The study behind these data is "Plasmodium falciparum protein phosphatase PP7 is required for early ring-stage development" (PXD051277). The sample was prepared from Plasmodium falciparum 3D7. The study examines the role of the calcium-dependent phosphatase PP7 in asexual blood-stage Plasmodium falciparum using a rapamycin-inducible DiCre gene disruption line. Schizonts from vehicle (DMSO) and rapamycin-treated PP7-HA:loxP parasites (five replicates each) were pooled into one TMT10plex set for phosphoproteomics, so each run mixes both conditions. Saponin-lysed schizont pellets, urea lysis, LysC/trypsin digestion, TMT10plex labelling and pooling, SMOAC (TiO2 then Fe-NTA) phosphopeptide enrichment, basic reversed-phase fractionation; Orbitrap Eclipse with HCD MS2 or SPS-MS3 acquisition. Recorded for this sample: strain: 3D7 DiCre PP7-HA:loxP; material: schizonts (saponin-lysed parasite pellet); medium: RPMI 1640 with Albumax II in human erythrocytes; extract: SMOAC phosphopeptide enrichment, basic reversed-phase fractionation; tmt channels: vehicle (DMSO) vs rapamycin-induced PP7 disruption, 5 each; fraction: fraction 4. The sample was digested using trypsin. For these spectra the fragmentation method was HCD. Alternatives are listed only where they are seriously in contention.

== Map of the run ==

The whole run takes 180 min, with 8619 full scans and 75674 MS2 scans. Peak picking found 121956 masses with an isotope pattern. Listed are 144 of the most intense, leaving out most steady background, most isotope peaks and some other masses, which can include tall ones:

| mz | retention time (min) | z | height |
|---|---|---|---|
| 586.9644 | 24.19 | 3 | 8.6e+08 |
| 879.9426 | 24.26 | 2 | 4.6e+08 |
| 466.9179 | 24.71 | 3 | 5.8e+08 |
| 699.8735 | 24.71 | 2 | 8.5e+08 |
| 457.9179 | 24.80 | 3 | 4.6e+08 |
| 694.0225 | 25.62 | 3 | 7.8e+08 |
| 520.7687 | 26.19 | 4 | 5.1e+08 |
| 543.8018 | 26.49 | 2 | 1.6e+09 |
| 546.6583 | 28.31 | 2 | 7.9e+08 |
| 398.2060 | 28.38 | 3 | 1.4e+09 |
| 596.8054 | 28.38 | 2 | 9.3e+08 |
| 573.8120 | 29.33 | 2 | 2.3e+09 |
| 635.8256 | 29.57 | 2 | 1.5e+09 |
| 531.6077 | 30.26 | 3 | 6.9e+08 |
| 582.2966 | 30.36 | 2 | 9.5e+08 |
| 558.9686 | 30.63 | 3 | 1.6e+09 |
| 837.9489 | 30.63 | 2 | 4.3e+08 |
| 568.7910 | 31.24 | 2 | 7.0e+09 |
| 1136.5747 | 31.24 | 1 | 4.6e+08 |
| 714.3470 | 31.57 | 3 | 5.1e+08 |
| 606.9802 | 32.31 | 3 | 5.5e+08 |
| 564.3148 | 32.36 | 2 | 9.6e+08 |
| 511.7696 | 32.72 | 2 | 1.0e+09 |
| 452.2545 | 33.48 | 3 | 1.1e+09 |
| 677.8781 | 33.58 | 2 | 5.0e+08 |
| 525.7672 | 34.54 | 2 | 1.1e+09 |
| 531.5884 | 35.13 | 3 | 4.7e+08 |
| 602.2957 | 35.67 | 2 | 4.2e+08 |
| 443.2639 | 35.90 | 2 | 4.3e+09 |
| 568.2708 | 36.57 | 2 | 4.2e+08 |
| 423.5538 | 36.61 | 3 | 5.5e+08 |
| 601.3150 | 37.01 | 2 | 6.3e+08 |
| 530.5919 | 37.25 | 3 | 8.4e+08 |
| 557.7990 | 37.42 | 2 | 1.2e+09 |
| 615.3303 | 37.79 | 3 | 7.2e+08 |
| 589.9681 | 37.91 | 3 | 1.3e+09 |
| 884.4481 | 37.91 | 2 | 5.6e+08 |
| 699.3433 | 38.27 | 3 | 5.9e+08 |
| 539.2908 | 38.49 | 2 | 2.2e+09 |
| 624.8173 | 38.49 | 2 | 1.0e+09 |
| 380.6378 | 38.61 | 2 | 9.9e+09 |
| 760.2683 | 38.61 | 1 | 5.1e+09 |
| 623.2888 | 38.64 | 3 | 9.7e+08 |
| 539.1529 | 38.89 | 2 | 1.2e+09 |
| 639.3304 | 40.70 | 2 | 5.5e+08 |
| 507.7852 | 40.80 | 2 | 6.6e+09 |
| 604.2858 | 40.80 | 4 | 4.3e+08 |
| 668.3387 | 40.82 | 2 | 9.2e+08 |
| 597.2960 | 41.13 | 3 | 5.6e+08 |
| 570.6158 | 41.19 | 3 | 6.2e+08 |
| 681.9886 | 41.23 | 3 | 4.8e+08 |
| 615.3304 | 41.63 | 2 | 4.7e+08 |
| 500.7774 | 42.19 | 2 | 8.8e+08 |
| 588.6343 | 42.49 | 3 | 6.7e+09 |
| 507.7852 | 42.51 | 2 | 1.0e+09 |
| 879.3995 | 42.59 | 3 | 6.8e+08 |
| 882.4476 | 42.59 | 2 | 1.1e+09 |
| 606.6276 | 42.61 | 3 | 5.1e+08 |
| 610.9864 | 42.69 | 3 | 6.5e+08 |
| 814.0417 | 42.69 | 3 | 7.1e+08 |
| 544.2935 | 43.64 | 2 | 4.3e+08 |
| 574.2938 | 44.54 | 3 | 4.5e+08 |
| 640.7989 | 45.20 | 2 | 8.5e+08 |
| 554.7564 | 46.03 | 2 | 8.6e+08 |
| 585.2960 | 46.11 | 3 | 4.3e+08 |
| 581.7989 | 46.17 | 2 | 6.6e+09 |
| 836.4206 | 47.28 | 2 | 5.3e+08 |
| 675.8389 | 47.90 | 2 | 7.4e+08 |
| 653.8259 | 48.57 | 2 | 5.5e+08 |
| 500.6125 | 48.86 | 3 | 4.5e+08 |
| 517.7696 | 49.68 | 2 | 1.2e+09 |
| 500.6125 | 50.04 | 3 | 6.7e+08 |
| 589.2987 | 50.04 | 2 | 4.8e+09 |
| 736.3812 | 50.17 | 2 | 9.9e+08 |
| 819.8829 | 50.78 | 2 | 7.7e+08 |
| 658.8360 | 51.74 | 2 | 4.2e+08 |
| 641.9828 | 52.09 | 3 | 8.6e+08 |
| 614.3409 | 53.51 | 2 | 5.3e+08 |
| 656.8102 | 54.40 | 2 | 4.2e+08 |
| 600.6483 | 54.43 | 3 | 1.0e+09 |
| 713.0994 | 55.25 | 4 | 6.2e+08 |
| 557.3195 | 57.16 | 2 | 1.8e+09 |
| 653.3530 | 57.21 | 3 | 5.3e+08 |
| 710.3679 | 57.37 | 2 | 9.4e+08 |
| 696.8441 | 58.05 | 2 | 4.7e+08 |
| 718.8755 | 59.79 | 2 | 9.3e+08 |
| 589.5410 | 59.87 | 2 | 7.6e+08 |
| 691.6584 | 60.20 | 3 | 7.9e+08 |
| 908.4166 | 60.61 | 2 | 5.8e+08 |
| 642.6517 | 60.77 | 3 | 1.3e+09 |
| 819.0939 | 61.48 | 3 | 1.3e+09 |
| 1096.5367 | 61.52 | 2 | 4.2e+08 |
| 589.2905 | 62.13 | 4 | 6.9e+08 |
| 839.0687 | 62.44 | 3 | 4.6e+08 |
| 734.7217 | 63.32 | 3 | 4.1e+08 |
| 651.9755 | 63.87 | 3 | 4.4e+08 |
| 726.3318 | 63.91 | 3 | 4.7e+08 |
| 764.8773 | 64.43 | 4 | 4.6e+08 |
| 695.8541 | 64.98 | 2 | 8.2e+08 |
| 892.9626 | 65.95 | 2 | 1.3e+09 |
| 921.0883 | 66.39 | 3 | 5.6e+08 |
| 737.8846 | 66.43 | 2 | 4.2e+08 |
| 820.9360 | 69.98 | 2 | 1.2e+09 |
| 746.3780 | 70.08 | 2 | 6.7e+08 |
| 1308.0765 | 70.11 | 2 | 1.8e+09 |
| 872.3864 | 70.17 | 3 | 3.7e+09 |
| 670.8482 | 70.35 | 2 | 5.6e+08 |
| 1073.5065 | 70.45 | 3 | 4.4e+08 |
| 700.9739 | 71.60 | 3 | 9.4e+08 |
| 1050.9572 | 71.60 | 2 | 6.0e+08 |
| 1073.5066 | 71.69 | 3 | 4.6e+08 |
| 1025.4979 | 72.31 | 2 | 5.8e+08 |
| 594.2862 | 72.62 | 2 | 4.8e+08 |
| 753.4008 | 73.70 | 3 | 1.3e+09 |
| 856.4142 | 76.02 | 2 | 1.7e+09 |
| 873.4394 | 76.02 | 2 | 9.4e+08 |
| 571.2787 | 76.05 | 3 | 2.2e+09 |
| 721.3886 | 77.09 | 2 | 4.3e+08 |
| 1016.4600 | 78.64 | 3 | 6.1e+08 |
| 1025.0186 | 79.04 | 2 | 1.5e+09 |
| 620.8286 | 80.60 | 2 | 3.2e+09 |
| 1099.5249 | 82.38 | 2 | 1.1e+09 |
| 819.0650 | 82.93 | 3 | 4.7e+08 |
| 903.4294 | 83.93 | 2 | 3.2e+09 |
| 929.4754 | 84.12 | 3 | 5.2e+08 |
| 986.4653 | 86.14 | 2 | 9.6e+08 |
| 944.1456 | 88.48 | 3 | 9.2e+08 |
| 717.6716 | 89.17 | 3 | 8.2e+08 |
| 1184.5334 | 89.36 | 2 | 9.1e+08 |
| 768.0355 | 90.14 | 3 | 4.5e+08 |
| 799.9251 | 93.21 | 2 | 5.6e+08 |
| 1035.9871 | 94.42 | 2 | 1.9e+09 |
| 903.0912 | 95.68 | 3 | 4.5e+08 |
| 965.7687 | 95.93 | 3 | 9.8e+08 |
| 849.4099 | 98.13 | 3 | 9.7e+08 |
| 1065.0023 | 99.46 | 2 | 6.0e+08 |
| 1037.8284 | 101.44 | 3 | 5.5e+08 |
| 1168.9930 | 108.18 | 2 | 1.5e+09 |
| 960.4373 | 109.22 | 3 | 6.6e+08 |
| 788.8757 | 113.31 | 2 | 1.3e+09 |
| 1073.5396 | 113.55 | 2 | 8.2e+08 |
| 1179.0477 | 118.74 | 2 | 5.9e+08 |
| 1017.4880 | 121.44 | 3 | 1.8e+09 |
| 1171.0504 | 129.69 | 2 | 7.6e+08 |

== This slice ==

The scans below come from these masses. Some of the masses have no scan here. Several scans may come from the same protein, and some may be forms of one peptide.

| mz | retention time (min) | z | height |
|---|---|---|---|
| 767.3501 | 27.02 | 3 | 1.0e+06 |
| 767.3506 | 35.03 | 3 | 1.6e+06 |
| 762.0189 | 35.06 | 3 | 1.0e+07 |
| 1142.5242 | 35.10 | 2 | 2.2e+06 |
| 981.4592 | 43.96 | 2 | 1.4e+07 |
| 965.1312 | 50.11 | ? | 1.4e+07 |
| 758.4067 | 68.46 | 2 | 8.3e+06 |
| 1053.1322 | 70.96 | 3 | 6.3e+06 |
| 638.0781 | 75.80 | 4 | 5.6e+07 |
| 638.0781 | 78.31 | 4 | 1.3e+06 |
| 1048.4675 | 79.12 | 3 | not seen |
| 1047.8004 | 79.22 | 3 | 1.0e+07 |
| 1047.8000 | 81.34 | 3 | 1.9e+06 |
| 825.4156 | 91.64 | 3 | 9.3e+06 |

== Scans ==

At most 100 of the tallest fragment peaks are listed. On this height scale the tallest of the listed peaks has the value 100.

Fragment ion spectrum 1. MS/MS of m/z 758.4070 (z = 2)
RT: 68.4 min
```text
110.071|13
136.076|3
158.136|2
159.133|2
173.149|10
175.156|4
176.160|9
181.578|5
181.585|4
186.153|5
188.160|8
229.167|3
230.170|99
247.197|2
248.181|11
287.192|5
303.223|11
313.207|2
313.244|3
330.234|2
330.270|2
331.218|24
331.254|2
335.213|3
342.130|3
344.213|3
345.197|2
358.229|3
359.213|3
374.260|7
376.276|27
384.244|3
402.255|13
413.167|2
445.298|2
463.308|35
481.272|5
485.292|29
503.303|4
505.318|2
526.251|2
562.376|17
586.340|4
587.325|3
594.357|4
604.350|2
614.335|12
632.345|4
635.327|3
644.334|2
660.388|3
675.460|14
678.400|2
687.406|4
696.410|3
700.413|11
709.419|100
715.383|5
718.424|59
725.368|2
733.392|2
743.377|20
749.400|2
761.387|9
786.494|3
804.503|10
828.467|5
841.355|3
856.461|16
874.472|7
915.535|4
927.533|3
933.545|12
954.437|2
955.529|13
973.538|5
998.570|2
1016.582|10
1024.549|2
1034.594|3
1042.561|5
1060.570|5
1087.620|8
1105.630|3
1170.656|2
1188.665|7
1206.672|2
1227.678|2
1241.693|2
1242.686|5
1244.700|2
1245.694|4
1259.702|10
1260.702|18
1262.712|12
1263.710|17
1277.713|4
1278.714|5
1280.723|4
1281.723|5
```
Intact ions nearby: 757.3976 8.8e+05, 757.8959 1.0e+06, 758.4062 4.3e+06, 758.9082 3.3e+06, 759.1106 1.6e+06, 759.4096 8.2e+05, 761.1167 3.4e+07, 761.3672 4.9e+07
Candidates, best first:
#1 (tmt)-TAT(ph)EELVSK(tmt): firm
Annotated peaks:
cleaved tag	230.170
a1	303.223
b1	331.218
a2	374.260
y1	376.276
b2-18	384.244
b2	402.255
y2-18	445.298
y2	463.308
b3-98	485.292
y3	562.376
b4-98	614.335
y4	675.460
prec-98^2	709.419
b5-98	743.377
prec-18^2	749.400
y5-18	786.494
y5	804.503
b5	841.355
b6-98	856.461
y6-18	915.535
y6	933.545
b6	954.437
b7-98	955.529
y7-98	1016.582
b8-98	1042.561
y8-98	1087.620

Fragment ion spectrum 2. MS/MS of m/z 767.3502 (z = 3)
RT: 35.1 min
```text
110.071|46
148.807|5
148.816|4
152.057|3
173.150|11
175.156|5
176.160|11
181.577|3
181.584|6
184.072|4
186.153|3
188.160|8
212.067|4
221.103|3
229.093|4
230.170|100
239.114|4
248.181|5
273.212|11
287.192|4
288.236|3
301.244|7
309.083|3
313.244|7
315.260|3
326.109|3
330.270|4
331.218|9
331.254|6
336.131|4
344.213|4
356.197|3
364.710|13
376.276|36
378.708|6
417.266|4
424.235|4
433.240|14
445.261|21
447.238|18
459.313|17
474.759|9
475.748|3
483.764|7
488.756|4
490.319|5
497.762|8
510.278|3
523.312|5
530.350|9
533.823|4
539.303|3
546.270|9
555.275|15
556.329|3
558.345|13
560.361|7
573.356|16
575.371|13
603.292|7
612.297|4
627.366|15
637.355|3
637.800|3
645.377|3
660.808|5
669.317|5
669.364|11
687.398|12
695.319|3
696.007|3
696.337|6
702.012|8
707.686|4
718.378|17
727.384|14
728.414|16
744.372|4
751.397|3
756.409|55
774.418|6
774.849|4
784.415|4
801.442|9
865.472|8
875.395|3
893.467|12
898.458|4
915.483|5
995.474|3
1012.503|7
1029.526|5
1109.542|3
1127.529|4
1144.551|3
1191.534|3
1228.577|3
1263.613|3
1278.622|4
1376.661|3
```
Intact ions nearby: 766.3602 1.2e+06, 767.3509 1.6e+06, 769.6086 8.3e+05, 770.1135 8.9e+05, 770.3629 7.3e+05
Candidates, best first:
#1 (tmt)-TNIS(ph)EHTDNNNNNM(ox)K(tmt): fair
#2 (tmt)-TNISEHT(ph)DNNNNNM(ox)K(tmt): speculative
The doubt is over which residue is modified.
Annotated peaks (first sequence):
immonium H	110.071
cleaved tag	230.170
b1	331.218
y1	376.276
a2	417.266
b2	445.261
b6-98^2	447.238
y2-64	459.313
b7-98^2	497.762
y2	523.312
a3	530.350
b8-98^2	555.275
b3	558.345
y3-64	573.356
b9-98^2	612.297
b4-98	627.366
y3	637.355
b10-98^2	669.317
y4-64	687.398
y4	751.397
b5-98	756.409
y5-64	801.442
b6-98	893.467
y6-64	915.483
y7-64	1029.526
b8-98	1109.542
y8-64	1144.551
y8-17	1191.534

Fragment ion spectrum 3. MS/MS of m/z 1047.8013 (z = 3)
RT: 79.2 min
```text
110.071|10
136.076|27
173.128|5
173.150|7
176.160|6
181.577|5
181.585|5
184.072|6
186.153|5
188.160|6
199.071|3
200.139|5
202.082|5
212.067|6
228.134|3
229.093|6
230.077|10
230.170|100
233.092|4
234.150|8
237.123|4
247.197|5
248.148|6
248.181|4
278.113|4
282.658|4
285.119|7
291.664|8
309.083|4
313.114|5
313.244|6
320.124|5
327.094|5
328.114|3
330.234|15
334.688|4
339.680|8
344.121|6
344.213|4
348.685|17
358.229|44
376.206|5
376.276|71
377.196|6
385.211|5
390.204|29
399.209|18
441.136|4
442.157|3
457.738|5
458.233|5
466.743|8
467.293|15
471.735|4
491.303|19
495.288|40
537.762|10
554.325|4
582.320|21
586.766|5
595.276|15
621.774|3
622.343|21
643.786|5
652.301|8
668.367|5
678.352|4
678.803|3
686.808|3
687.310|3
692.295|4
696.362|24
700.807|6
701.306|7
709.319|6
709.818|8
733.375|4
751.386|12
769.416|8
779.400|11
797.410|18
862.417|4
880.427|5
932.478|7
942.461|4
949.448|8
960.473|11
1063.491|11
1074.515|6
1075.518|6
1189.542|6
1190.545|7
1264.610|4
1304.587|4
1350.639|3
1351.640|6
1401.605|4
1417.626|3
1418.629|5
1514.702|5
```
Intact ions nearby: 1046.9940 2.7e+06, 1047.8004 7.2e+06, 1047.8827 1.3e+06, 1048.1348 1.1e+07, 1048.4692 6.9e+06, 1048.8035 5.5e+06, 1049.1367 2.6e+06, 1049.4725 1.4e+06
Candidates, best first:
#1 (tmt)-QHSNTYNDNNIYSSLNS(ph)EEMDK(tmt): good
Annotated peaks:
immonium H	110.071
immonium Y	136.076
int SN-18	184.072
int NI-28	200.139
int SN	202.082
int NI	228.134
int NN	229.093
int ND	230.077
cleaved tag	230.170
b2^2	248.148
int YN	278.113
b3-18^2	282.658
b3^2	291.664
a1	330.234
b4-18^2	339.680
int NDN	344.121
b4^2	348.685
b1	358.229
y1	376.276
b5-18^2	390.204
b5^2	399.209
a2	467.293
b6-18^2	471.735
y2	491.303
b2	495.288
b7^2	537.762
a3	554.325
b3	582.320
b8-17^2	586.766
b8^2	595.276
y3	622.343
b9-17^2	643.786
b9^2	652.301
a4	668.367
b4-18	678.352
b4	696.362
b10-17^2	700.807
b10-17^2 isotope	701.306
b10^2	709.319
b10^2 isotope	709.818
y4-18	733.375
y4	751.386
a5	769.416
b5-18	779.400
b5	797.410
y5-18	862.417
y5	880.427
a6	932.478
b6-18	942.461
y6-98	949.448
b6	960.473
y7-98	1063.491
b7	1074.515
b7 isotope	1075.518
b8	1189.542
b8 isotope	1190.545
y10-98	1350.639
b10	1417.626
b10 isotope	1418.629

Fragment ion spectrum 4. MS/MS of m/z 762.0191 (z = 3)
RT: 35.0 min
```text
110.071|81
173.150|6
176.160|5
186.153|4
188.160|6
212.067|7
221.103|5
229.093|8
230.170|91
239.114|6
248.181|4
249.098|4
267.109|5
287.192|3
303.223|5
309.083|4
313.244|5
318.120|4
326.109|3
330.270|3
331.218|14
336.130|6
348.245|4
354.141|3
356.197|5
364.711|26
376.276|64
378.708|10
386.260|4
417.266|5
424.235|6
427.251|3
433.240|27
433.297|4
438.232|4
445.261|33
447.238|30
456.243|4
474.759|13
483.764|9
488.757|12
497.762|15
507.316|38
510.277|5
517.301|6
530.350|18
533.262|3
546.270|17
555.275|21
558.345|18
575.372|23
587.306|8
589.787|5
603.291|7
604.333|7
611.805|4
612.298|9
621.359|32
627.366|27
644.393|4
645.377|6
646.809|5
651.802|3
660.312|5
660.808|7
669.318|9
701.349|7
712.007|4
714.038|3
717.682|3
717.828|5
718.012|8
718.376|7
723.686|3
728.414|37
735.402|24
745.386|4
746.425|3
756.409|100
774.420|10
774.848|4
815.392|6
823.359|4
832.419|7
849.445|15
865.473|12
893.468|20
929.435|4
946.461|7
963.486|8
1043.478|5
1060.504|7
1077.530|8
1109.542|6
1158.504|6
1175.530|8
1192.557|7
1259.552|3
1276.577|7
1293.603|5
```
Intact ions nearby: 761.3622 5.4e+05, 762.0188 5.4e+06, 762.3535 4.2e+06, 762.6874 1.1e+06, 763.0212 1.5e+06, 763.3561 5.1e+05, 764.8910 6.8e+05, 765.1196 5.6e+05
Candidates, best first:
#1 (tmt)-TNIS(ph)EHTDNNNNNMK(tmt): good
#2 (tmt)-TNISEHT(ph)DNNNNNMK(tmt): speculative
The doubt is over which residue is modified.
Annotated peaks (first sequence):
immonium H	110.071
int HT-18	221.103
int NN	229.093
cleaved tag	230.170
int HT	239.114
int EH-18	249.098
int EH	267.109
a1	303.223
b1	331.218
int HTD-18	336.130
int HTD	354.141
y1	376.276
a2	417.266
b2-18	427.251
b2	445.261
b6-98^2	447.238
b7-98^2	497.762
y2	507.316
a3	530.350
b8-98^2	555.275
b3	558.345
y3-17	604.333
b9-98^2	612.298
y3	621.359
b4-98	627.366
b10-98^2	669.318
y4-17	718.376
y4	735.402
b5-98	756.409
y5-17	832.419
y5	849.445
b6-98	893.468
y6-17	946.461
y6	963.486
y7-17	1060.504
y7	1077.530
b8-98	1109.542
y8-17	1175.530
y8	1192.557
y9-17	1276.577
y9	1293.603

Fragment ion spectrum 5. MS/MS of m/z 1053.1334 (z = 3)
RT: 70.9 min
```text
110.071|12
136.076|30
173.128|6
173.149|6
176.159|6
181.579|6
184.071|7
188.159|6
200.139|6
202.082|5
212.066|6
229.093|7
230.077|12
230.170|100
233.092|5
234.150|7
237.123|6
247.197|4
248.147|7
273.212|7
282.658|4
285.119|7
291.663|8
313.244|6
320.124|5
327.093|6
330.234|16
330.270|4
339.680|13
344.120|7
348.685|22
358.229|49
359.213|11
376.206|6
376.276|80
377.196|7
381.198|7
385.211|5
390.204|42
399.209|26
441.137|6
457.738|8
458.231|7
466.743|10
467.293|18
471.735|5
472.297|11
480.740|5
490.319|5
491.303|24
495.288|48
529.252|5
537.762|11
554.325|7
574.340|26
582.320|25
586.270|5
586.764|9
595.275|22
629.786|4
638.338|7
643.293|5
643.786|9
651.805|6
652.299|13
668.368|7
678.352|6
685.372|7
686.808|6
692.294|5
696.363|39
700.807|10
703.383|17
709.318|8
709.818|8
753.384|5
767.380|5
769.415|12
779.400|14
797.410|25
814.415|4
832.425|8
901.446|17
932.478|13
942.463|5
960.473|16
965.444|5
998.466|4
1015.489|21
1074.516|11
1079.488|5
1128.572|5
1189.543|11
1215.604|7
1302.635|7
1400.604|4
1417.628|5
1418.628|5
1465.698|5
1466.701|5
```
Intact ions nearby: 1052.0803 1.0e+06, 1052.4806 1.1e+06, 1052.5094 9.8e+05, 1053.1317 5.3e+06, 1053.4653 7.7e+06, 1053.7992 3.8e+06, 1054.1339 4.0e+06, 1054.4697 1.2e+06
Relative to scan 3, this peptide measures about 16.00 Da heavier. Shared peaks include scan 3's b7^2, b8, b8^2, b9^2, b10, b10^2, y1 and y2. Moved by the same mass: scan 3's y3 to 638.338, y4 to 767.380.
Candidates, best first:
#1 (tmt)-QHSNTYNDNNIYSSLNS(ph)EEM(ox)DK(tmt): good
#2 (tmt)-QHSNTYNDNNIYS(ph)SLNSEEM(ox)DK(tmt): speculative
The doubt is over which residue is modified.
Annotated peaks (first sequence):
immonium H	110.071
immonium Y	136.076
int SN-18	184.071
int SN	202.082
int NN	229.093
int ND	230.077
cleaved tag	230.170
b2^2	248.147
b3-18^2	282.658
b3^2	291.663
a1	330.234
b4-18^2	339.680
int NDN	344.120
b4^2	348.685
b1	358.229
y1	376.276
b5-18^2	390.204
b5^2	399.209
a2	467.293
b6-18^2	471.735
b6^2	480.740
y2	491.303
b2	495.288
b7-17^2	529.252
b7^2	537.762
a3	554.325
y3-64	574.340
b3	582.320
b8-18^2	586.270
b8-17^2	586.764
b8^2	595.275
y3	638.338
b9-18^2	643.293
b9-17^2	643.786
b9^2	652.299
a4	668.368
b4-18	678.352
b4	696.363
b10-17^2	700.807
y4-64	703.383
b10^2	709.318
b10^2 isotope	709.818
y4	767.380
a5	769.415
b5-18	779.400
b5	797.410
y5-64	832.425
a6	932.478
b6-18	942.463
b6	960.473
y6-98	965.444
b7	1074.516
y7-98	1079.488
b8	1189.543
b10	1417.628
b10 isotope	1418.628

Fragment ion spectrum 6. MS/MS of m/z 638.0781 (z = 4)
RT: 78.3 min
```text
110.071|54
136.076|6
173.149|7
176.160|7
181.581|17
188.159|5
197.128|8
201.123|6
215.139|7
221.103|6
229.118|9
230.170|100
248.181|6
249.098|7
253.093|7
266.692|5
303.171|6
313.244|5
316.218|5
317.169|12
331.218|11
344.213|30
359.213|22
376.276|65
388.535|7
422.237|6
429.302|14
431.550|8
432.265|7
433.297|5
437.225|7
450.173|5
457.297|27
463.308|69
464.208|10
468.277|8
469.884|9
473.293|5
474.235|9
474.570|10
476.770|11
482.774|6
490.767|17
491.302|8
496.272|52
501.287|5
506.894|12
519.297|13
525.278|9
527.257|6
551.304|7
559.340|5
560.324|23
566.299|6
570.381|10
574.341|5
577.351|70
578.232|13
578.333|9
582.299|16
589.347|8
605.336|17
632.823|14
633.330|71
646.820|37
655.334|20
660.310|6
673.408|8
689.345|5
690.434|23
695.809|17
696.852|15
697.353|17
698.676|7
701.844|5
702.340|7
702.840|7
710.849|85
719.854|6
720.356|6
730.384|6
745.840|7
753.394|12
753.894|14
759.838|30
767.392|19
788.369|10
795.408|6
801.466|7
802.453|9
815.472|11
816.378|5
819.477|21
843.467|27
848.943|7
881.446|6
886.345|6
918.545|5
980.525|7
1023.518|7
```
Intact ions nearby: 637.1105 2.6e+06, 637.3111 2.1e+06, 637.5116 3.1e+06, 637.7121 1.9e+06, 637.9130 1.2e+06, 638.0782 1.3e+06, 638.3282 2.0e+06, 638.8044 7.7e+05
Candidates, best first:
#1 (tmt)-EHHPIHS(ph)NEQIVELNSK(tmt): firm
Annotated peaks:
immonium H	110.071
int VE-28	201.123
int VE	229.118
cleaved tag	230.170
b3^2	317.169
a1	331.218
b1	359.213
y1	376.276
b5^2	422.237
y2	463.308
b9^3	464.208
a2	468.277
b6^2	490.767
b2	496.272
b10^3	506.894
b7-98^2	525.278
y3-18	559.340
y3-17	560.324
y3	577.351
b8-98^2	582.299
a3	605.336
b3	633.330
b9-98^2	646.820
y4-17	673.408
y4	690.434
b9^2	695.809
b10-98^2	710.849
b4	730.384
b10^2	759.838
b11-98^2	767.392
y5-18	801.466
y5-17	802.453
a5	815.472
b11^2	816.378
y5	819.477
b5	843.467
b13-98^2	881.446
y6	918.545
b6	980.525

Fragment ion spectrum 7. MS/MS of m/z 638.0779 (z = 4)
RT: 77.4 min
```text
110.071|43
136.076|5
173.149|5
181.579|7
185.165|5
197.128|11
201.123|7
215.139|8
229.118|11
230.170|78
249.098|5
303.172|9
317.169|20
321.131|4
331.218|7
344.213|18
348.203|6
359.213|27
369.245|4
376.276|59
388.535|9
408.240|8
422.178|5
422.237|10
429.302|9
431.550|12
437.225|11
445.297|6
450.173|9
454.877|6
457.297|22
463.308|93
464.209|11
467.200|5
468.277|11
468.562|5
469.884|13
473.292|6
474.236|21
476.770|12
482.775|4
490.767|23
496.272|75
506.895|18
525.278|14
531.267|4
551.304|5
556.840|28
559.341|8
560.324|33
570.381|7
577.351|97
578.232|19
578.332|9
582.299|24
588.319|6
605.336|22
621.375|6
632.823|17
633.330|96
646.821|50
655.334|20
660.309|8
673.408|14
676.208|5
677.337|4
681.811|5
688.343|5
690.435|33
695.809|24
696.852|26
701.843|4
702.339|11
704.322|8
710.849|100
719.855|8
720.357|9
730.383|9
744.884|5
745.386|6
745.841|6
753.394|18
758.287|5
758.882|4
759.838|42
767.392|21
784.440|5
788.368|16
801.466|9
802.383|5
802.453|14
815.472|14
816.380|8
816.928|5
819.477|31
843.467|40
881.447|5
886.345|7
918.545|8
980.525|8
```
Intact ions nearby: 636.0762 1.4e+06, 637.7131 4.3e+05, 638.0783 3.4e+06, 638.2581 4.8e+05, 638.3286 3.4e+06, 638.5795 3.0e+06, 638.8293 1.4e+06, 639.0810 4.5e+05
Same precursor as scan 6. Shared peaks include scan 6's b10^3, b11^2, y1, y2, y3, y4, y5 and y6.
Candidates, best first:
#1 (tmt)-EHHPIHS(ph)NEQIVELNSK(tmt): firm
Annotated peaks:
immonium H	110.071
int VE-28	201.123
int VE	229.118
cleaved tag	230.170
b3^2	317.169
a1	331.218
int HPI	348.203
b1	359.213
y1	376.276
b5^2	422.237
y2-18	445.297
y2	463.308
b9^3	464.209
a2	468.277
b6^2	490.767
b2	496.272
b10^3	506.895
b7-98^2	525.278
y3-18	559.341
y3-17	560.324
y3	577.351
b8-98^2	582.299
a3	605.336
b3	633.330
b9-98^2	646.821
y4-17	673.408
y4	690.435
b9^2	695.809
b10-98^2	710.849
b4	730.383
int PIHS(ph)NE	758.287
b10^2	759.838
b11-98^2	767.392
y5-18	801.466
y5-17	802.453
a5	815.472
b11^2	816.380
b12-98^2	816.928
y5	819.477
b5	843.467
b13-98^2	881.447
y6	918.545
b6	980.525

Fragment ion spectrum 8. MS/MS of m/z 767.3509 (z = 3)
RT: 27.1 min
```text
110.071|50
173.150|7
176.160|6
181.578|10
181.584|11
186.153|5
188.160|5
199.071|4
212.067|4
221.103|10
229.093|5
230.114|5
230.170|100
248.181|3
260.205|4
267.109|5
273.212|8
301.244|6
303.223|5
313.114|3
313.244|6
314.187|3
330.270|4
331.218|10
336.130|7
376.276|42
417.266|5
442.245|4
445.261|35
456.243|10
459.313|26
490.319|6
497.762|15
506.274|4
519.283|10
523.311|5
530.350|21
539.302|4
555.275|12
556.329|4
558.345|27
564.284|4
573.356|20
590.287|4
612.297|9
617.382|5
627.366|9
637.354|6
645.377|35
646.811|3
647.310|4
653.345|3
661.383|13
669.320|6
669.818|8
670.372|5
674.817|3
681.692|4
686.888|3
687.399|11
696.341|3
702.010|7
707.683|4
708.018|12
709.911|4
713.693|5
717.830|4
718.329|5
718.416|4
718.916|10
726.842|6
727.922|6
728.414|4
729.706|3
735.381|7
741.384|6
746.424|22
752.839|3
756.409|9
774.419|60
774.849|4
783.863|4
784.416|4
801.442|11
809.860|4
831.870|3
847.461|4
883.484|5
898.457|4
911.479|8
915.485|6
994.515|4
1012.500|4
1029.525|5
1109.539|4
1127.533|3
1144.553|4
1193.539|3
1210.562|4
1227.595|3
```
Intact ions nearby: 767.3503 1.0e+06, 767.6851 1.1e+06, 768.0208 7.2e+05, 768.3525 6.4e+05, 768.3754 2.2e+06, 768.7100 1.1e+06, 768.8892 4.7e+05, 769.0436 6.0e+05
Relative to scan 4, this peptide measures about 16.00 Da heavier. The peaks in common include scan 4's b1, b2, b3 and y1. Moved by the same mass: that scan's y2 to 523.311, y3 to 637.354.
Candidates, best first:
#1 (tmt)-TNISEHT(ph)DNNNNNM(ox)K(tmt): firm
Annotated peaks:
immonium H	110.071
int NN	229.093
cleaved tag	230.170
int EH	267.109
a1	303.223
b1	331.218
y1	376.276
a2	417.266
b2	445.261
b6^2	456.243
y2-64	459.313
b7-98^2	497.762
y2	523.311
a3	530.350
b8-98^2	555.275
b3	558.345
y3-64	573.356
b9-98^2	612.297
a4	617.382
b4-18	627.366
y3	637.354
b4	645.377
b10-98^2	669.320
b10-98^2 isotope	669.818
y4-64	687.399
a5	746.424
b5-18	756.409
b5	774.419
y5-64	801.442
a6	883.484
b6	911.479
y6-64	915.485
b7-98	994.515
y7-64	1029.525
b8-98	1109.539
y8-64	1144.553

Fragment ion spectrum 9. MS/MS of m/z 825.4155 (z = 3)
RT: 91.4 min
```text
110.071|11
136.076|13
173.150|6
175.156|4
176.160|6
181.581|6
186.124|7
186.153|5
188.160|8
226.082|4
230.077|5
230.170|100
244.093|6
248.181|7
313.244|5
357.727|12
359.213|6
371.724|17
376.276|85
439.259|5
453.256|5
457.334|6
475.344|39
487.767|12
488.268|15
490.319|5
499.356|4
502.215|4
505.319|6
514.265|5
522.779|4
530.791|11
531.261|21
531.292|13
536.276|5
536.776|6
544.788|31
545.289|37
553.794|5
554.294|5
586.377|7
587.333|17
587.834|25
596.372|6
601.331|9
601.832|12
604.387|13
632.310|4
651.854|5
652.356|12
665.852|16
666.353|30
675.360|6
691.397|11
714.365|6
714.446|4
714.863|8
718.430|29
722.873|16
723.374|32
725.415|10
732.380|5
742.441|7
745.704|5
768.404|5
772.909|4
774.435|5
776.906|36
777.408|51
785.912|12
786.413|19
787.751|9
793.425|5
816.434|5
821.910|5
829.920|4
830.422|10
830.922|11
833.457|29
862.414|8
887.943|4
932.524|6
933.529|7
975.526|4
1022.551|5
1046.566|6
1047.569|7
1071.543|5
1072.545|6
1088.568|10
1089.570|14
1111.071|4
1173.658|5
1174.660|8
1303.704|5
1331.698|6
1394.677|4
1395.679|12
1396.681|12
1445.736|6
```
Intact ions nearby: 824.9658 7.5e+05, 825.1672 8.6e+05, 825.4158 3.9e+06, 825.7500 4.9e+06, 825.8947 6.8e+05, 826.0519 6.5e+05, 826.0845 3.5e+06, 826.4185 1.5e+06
Candidates, best first:
#1 (tmt)-LRNEYS(ph)NLENVDNEVK(tmt): firm
Annotated peaks:
immonium Y	136.076
cleaved tag	230.170
b4^2	371.724
y1	376.276
b5^2	453.256
y2-18	457.334
y2	475.344
b6-98^2	487.767
b2	499.356
b7-98^2	544.788
b7-98^2 isotope	545.289
y3-18	586.377
b3-17	596.372
b8-98^2	601.331
b8-98^2 isotope	601.832
y3	604.387
b9-98^2	665.852
a4	714.446
y4	718.430
b10-98^2	722.873
b4-17	725.415
b4	742.441
y5-17	816.434
b12-98^2	829.920
y5	833.457
y6	932.524
y6 isotope	933.529
y7	1046.566
y7 isotope	1047.569
b7-98	1088.568

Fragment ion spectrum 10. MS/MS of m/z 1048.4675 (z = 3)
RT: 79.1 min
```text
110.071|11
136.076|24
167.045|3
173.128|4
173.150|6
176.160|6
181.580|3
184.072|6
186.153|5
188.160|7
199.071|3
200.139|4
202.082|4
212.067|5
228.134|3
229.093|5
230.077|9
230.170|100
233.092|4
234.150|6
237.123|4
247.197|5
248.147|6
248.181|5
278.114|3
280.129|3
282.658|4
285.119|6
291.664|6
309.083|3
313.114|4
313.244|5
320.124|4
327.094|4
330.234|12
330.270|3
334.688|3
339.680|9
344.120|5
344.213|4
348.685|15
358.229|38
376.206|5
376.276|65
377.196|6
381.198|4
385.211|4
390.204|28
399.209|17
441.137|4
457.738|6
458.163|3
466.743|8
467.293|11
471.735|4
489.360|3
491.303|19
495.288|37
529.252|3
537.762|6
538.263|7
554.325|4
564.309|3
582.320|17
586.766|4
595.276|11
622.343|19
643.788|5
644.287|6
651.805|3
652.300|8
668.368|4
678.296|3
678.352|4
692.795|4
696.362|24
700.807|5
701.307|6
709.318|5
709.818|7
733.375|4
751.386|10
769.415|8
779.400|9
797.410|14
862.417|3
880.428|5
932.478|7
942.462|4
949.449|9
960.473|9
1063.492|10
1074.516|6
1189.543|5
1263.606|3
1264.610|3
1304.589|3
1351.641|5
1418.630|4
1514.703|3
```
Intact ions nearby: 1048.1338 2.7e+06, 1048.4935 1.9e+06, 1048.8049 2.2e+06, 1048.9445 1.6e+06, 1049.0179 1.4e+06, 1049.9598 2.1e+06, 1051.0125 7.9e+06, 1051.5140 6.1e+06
Candidates, best first:
#1 (tmt)-QHSNTYNDNNIYSSLNS(ph)EEMDK(tmt) isolated at M+2: good
Annotated peaks:
immonium H	110.071
immonium Y	136.076
int SN-18	184.072
int NI-28	200.139
int SN	202.082
int NI	228.134
int NN	229.093
int ND	230.077
cleaved tag	230.170
b2^2	248.147
int YN	278.114
b3-18^2	282.658
b3^2	291.664
a1	330.234
b4-18^2	339.680
int NDN	344.120
b4^2	348.685
b1	358.229
y1	376.276
b5-18^2	390.204
b5^2	399.209
int NDNN	458.163
a2	467.293
b6-18^2	471.735
y2	491.303
b2	495.288
b7-17^2	529.252
b7^2	537.762
b7^2 isotope	538.263
a3	554.325
b3-18	564.309
b3	582.320
b8-17^2	586.766
b8^2	595.276
y3	622.343
b9-17^2	643.788
b9-17^2 isotope	644.287
b9^2	652.300
a4	668.368
b4-18	678.352
b4	696.362
b10-17^2	700.807
b10-17^2 isotope	701.307
b10^2	709.318
b10^2 isotope	709.818
y4-18	733.375
y4	751.386
a5	769.415
b5-18	779.400
b5	797.410
y5-18	862.417
y5	880.428
a6	932.478
b6-18	942.462
y6-98	949.449
b6	960.473
y7-98	1063.492
b7	1074.516
b8	1189.543
y9-98	1263.606
y9-98 isotope	1264.610

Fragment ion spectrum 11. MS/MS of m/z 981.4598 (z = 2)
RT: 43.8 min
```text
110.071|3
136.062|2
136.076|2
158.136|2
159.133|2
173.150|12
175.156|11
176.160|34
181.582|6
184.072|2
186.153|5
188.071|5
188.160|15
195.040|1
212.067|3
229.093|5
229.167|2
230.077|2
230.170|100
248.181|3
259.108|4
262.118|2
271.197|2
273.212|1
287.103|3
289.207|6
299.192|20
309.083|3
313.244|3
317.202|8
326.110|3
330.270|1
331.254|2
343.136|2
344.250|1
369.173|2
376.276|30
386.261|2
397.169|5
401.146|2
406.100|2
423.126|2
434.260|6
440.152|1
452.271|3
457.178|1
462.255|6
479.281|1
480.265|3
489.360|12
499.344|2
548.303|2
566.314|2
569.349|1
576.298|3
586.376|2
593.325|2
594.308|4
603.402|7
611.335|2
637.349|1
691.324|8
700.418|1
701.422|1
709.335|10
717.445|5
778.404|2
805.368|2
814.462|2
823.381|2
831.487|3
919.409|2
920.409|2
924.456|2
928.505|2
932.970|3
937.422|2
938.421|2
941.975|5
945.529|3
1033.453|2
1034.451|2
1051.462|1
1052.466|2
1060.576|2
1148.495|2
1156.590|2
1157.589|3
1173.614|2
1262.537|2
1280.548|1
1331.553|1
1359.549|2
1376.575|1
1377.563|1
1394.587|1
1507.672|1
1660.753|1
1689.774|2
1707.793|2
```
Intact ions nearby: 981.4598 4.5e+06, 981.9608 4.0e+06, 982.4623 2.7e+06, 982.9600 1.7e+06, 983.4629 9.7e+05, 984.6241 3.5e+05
Candidates, best first:
#1 (tmt)-S(ph)YNDNNNNNNLK(tmt): firm
Annotated peaks:
immonium Y	136.076
cleaved tag	230.170
int NNN	343.136
a1	369.173
y1	376.276
b1	397.169
int NNNN	457.178
b2-98	462.255
y2	489.360
b3-98	576.298
y3-17	586.376
y3	603.402
b4-98	691.324
y4-17	700.418
y4	717.445
b5-98	805.368
y5-17	814.462
y5	831.487
b6-98	919.409
b6-98 isotope	920.409
y6-17	928.505
y6	945.529
b7-98	1033.453
b7-98 isotope	1034.451
y8-17	1156.590
y8-17 isotope	1157.589
y8	1173.614

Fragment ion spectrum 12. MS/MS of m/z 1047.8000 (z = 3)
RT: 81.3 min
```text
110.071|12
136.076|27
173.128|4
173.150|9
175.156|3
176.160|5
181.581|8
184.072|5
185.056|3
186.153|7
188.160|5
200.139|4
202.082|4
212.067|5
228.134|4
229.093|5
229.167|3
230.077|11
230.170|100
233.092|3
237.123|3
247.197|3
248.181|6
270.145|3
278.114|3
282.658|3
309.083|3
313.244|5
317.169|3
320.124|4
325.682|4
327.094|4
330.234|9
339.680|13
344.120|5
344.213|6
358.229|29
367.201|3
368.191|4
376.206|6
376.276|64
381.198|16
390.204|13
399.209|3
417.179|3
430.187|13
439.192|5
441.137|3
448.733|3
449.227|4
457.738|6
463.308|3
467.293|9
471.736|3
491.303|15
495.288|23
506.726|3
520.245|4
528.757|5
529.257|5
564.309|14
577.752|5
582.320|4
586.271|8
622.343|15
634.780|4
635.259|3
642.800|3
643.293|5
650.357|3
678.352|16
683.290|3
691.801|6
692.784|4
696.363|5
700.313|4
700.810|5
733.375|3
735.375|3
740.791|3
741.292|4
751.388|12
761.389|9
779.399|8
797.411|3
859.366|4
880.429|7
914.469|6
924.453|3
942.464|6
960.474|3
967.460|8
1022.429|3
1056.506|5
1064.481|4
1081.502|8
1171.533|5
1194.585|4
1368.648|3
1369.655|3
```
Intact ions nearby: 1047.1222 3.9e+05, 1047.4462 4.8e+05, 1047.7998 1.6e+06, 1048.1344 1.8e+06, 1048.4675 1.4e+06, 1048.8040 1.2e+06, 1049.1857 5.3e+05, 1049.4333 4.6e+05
The same precursor as scan 3, but 2 min later. A modification may sit on another residue here, which would move the fragments between the two sites. Recurring here: that scan's b1, b2, y1, y2, y3, y4 and y5.
Candidates, best first:
#1 (tmt)-QHS(ph)NTYNDNNIYSSLNSEEMDK(tmt): good
#2 (tmt)-QHSNT(ph)YNDNNIYSSLNSEEMDK(tmt): speculative
The doubt is over which residue is modified.
Annotated peaks (first sequence):
immonium H	110.071
immonium Y	136.076
int NS-18	184.072
int NI-28	200.139
int NS	202.082
int NI	228.134
int NN	229.093
int ND	230.077
cleaved tag	230.170
int YN	278.114
b3-98^2	282.658
a1	330.234
b4-98^2	339.680
int NDN	344.120
b1	358.229
y1	376.276
b5-98^2	390.204
b5-18^2	430.187
b5^2	439.192
a2	467.293
b6-98^2	471.736
y2	491.303
b2	495.288
b7-98^2	528.757
b7-98^2 isotope	529.257
b3-98	564.309
b8-98^2	586.271
y3	622.343
b8^2	635.259
b9-98^2	643.293
b4-98	678.352
b10-98^2	700.313
b10-98^2 isotope	700.810
y4-18	733.375
b10-17^2	740.791
b10-17^2 isotope	741.292
y4	751.388
b5-98	779.399
b5-18	859.366
y5	880.429
b6-98	942.464
y6	967.460
b6-18	1022.429
b7-98	1056.506
y7-17	1064.481
y7	1081.502
b8-98	1171.533
y8	1194.585
y10	1368.648
y10 isotope	1369.655

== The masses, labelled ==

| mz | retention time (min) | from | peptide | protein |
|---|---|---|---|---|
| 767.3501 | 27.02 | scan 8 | (tmt)-TNISEHT(ph)DNNNNNM(ox)K(tmt) | Uncharacterized protein (C0H5B3) |
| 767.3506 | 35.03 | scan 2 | (tmt)-TNIS(ph)EHTDNNNNNM(ox)K(tmt) (site uncertain) | Uncharacterized protein (C0H5B3) |
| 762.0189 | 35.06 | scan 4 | (tmt)-TNIS(ph)EHTDNNNNNMK(tmt) (site uncertain) | Uncharacterized protein (C0H5B3) |
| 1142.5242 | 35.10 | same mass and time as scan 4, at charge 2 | (tmt)-TNIS(ph)EHTDNNNNNMK(tmt) (site uncertain) | Uncharacterized protein (C0H5B3) |
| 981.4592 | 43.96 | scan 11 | (tmt)-S(ph)YNDNNNNNNLK(tmt) | Uncharacterized protein (C0H5B3) |
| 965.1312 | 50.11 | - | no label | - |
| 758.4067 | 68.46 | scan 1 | (tmt)-TAT(ph)EELVSK(tmt) | Uncharacterized protein (C0H5B3) |
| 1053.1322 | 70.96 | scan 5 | (tmt)-QHSNTYNDNNIYSSLNS(ph)EEM(ox)DK(tmt) (site uncertain) | Uncharacterized protein (C0H5B3) |
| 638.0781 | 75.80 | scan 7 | (tmt)-EHHPIHS(ph)NEQIVELNSK(tmt) | Uncharacterized protein (C0H5B3) |
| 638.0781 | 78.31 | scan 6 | (tmt)-EHHPIHS(ph)NEQIVELNSK(tmt) | Uncharacterized protein (C0H5B3) |
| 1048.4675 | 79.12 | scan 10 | (tmt)-QHSNTYNDNNIYSSLNS(ph)EEMDK(tmt) isolated at M+2 | Uncharacterized protein (C0H5B3) |
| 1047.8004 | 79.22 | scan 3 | (tmt)-QHSNTYNDNNIYSSLNS(ph)EEMDK(tmt) | Uncharacterized protein (C0H5B3) |
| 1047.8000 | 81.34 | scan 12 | (tmt)-QHS(ph)NTYNDNNIYSSLNSEEMDK(tmt) (site uncertain) | Uncharacterized protein (C0H5B3) |
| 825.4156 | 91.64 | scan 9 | (tmt)-LRNEYS(ph)NLENVDNEVK(tmt) | Uncharacterized protein (C0H5B3) |

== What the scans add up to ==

- Scans 1, 2, 3, 4, 5, 6, 7, 8, 9, 10, 11 and 12: 6 peptides of Uncharacterized protein (PF3D7_1313800, C0H5B3). These scans cover residues 334-345, 386-394, 844-858, 1800-1815, 1866-1882 and 2388-2409 of its 3411 residues.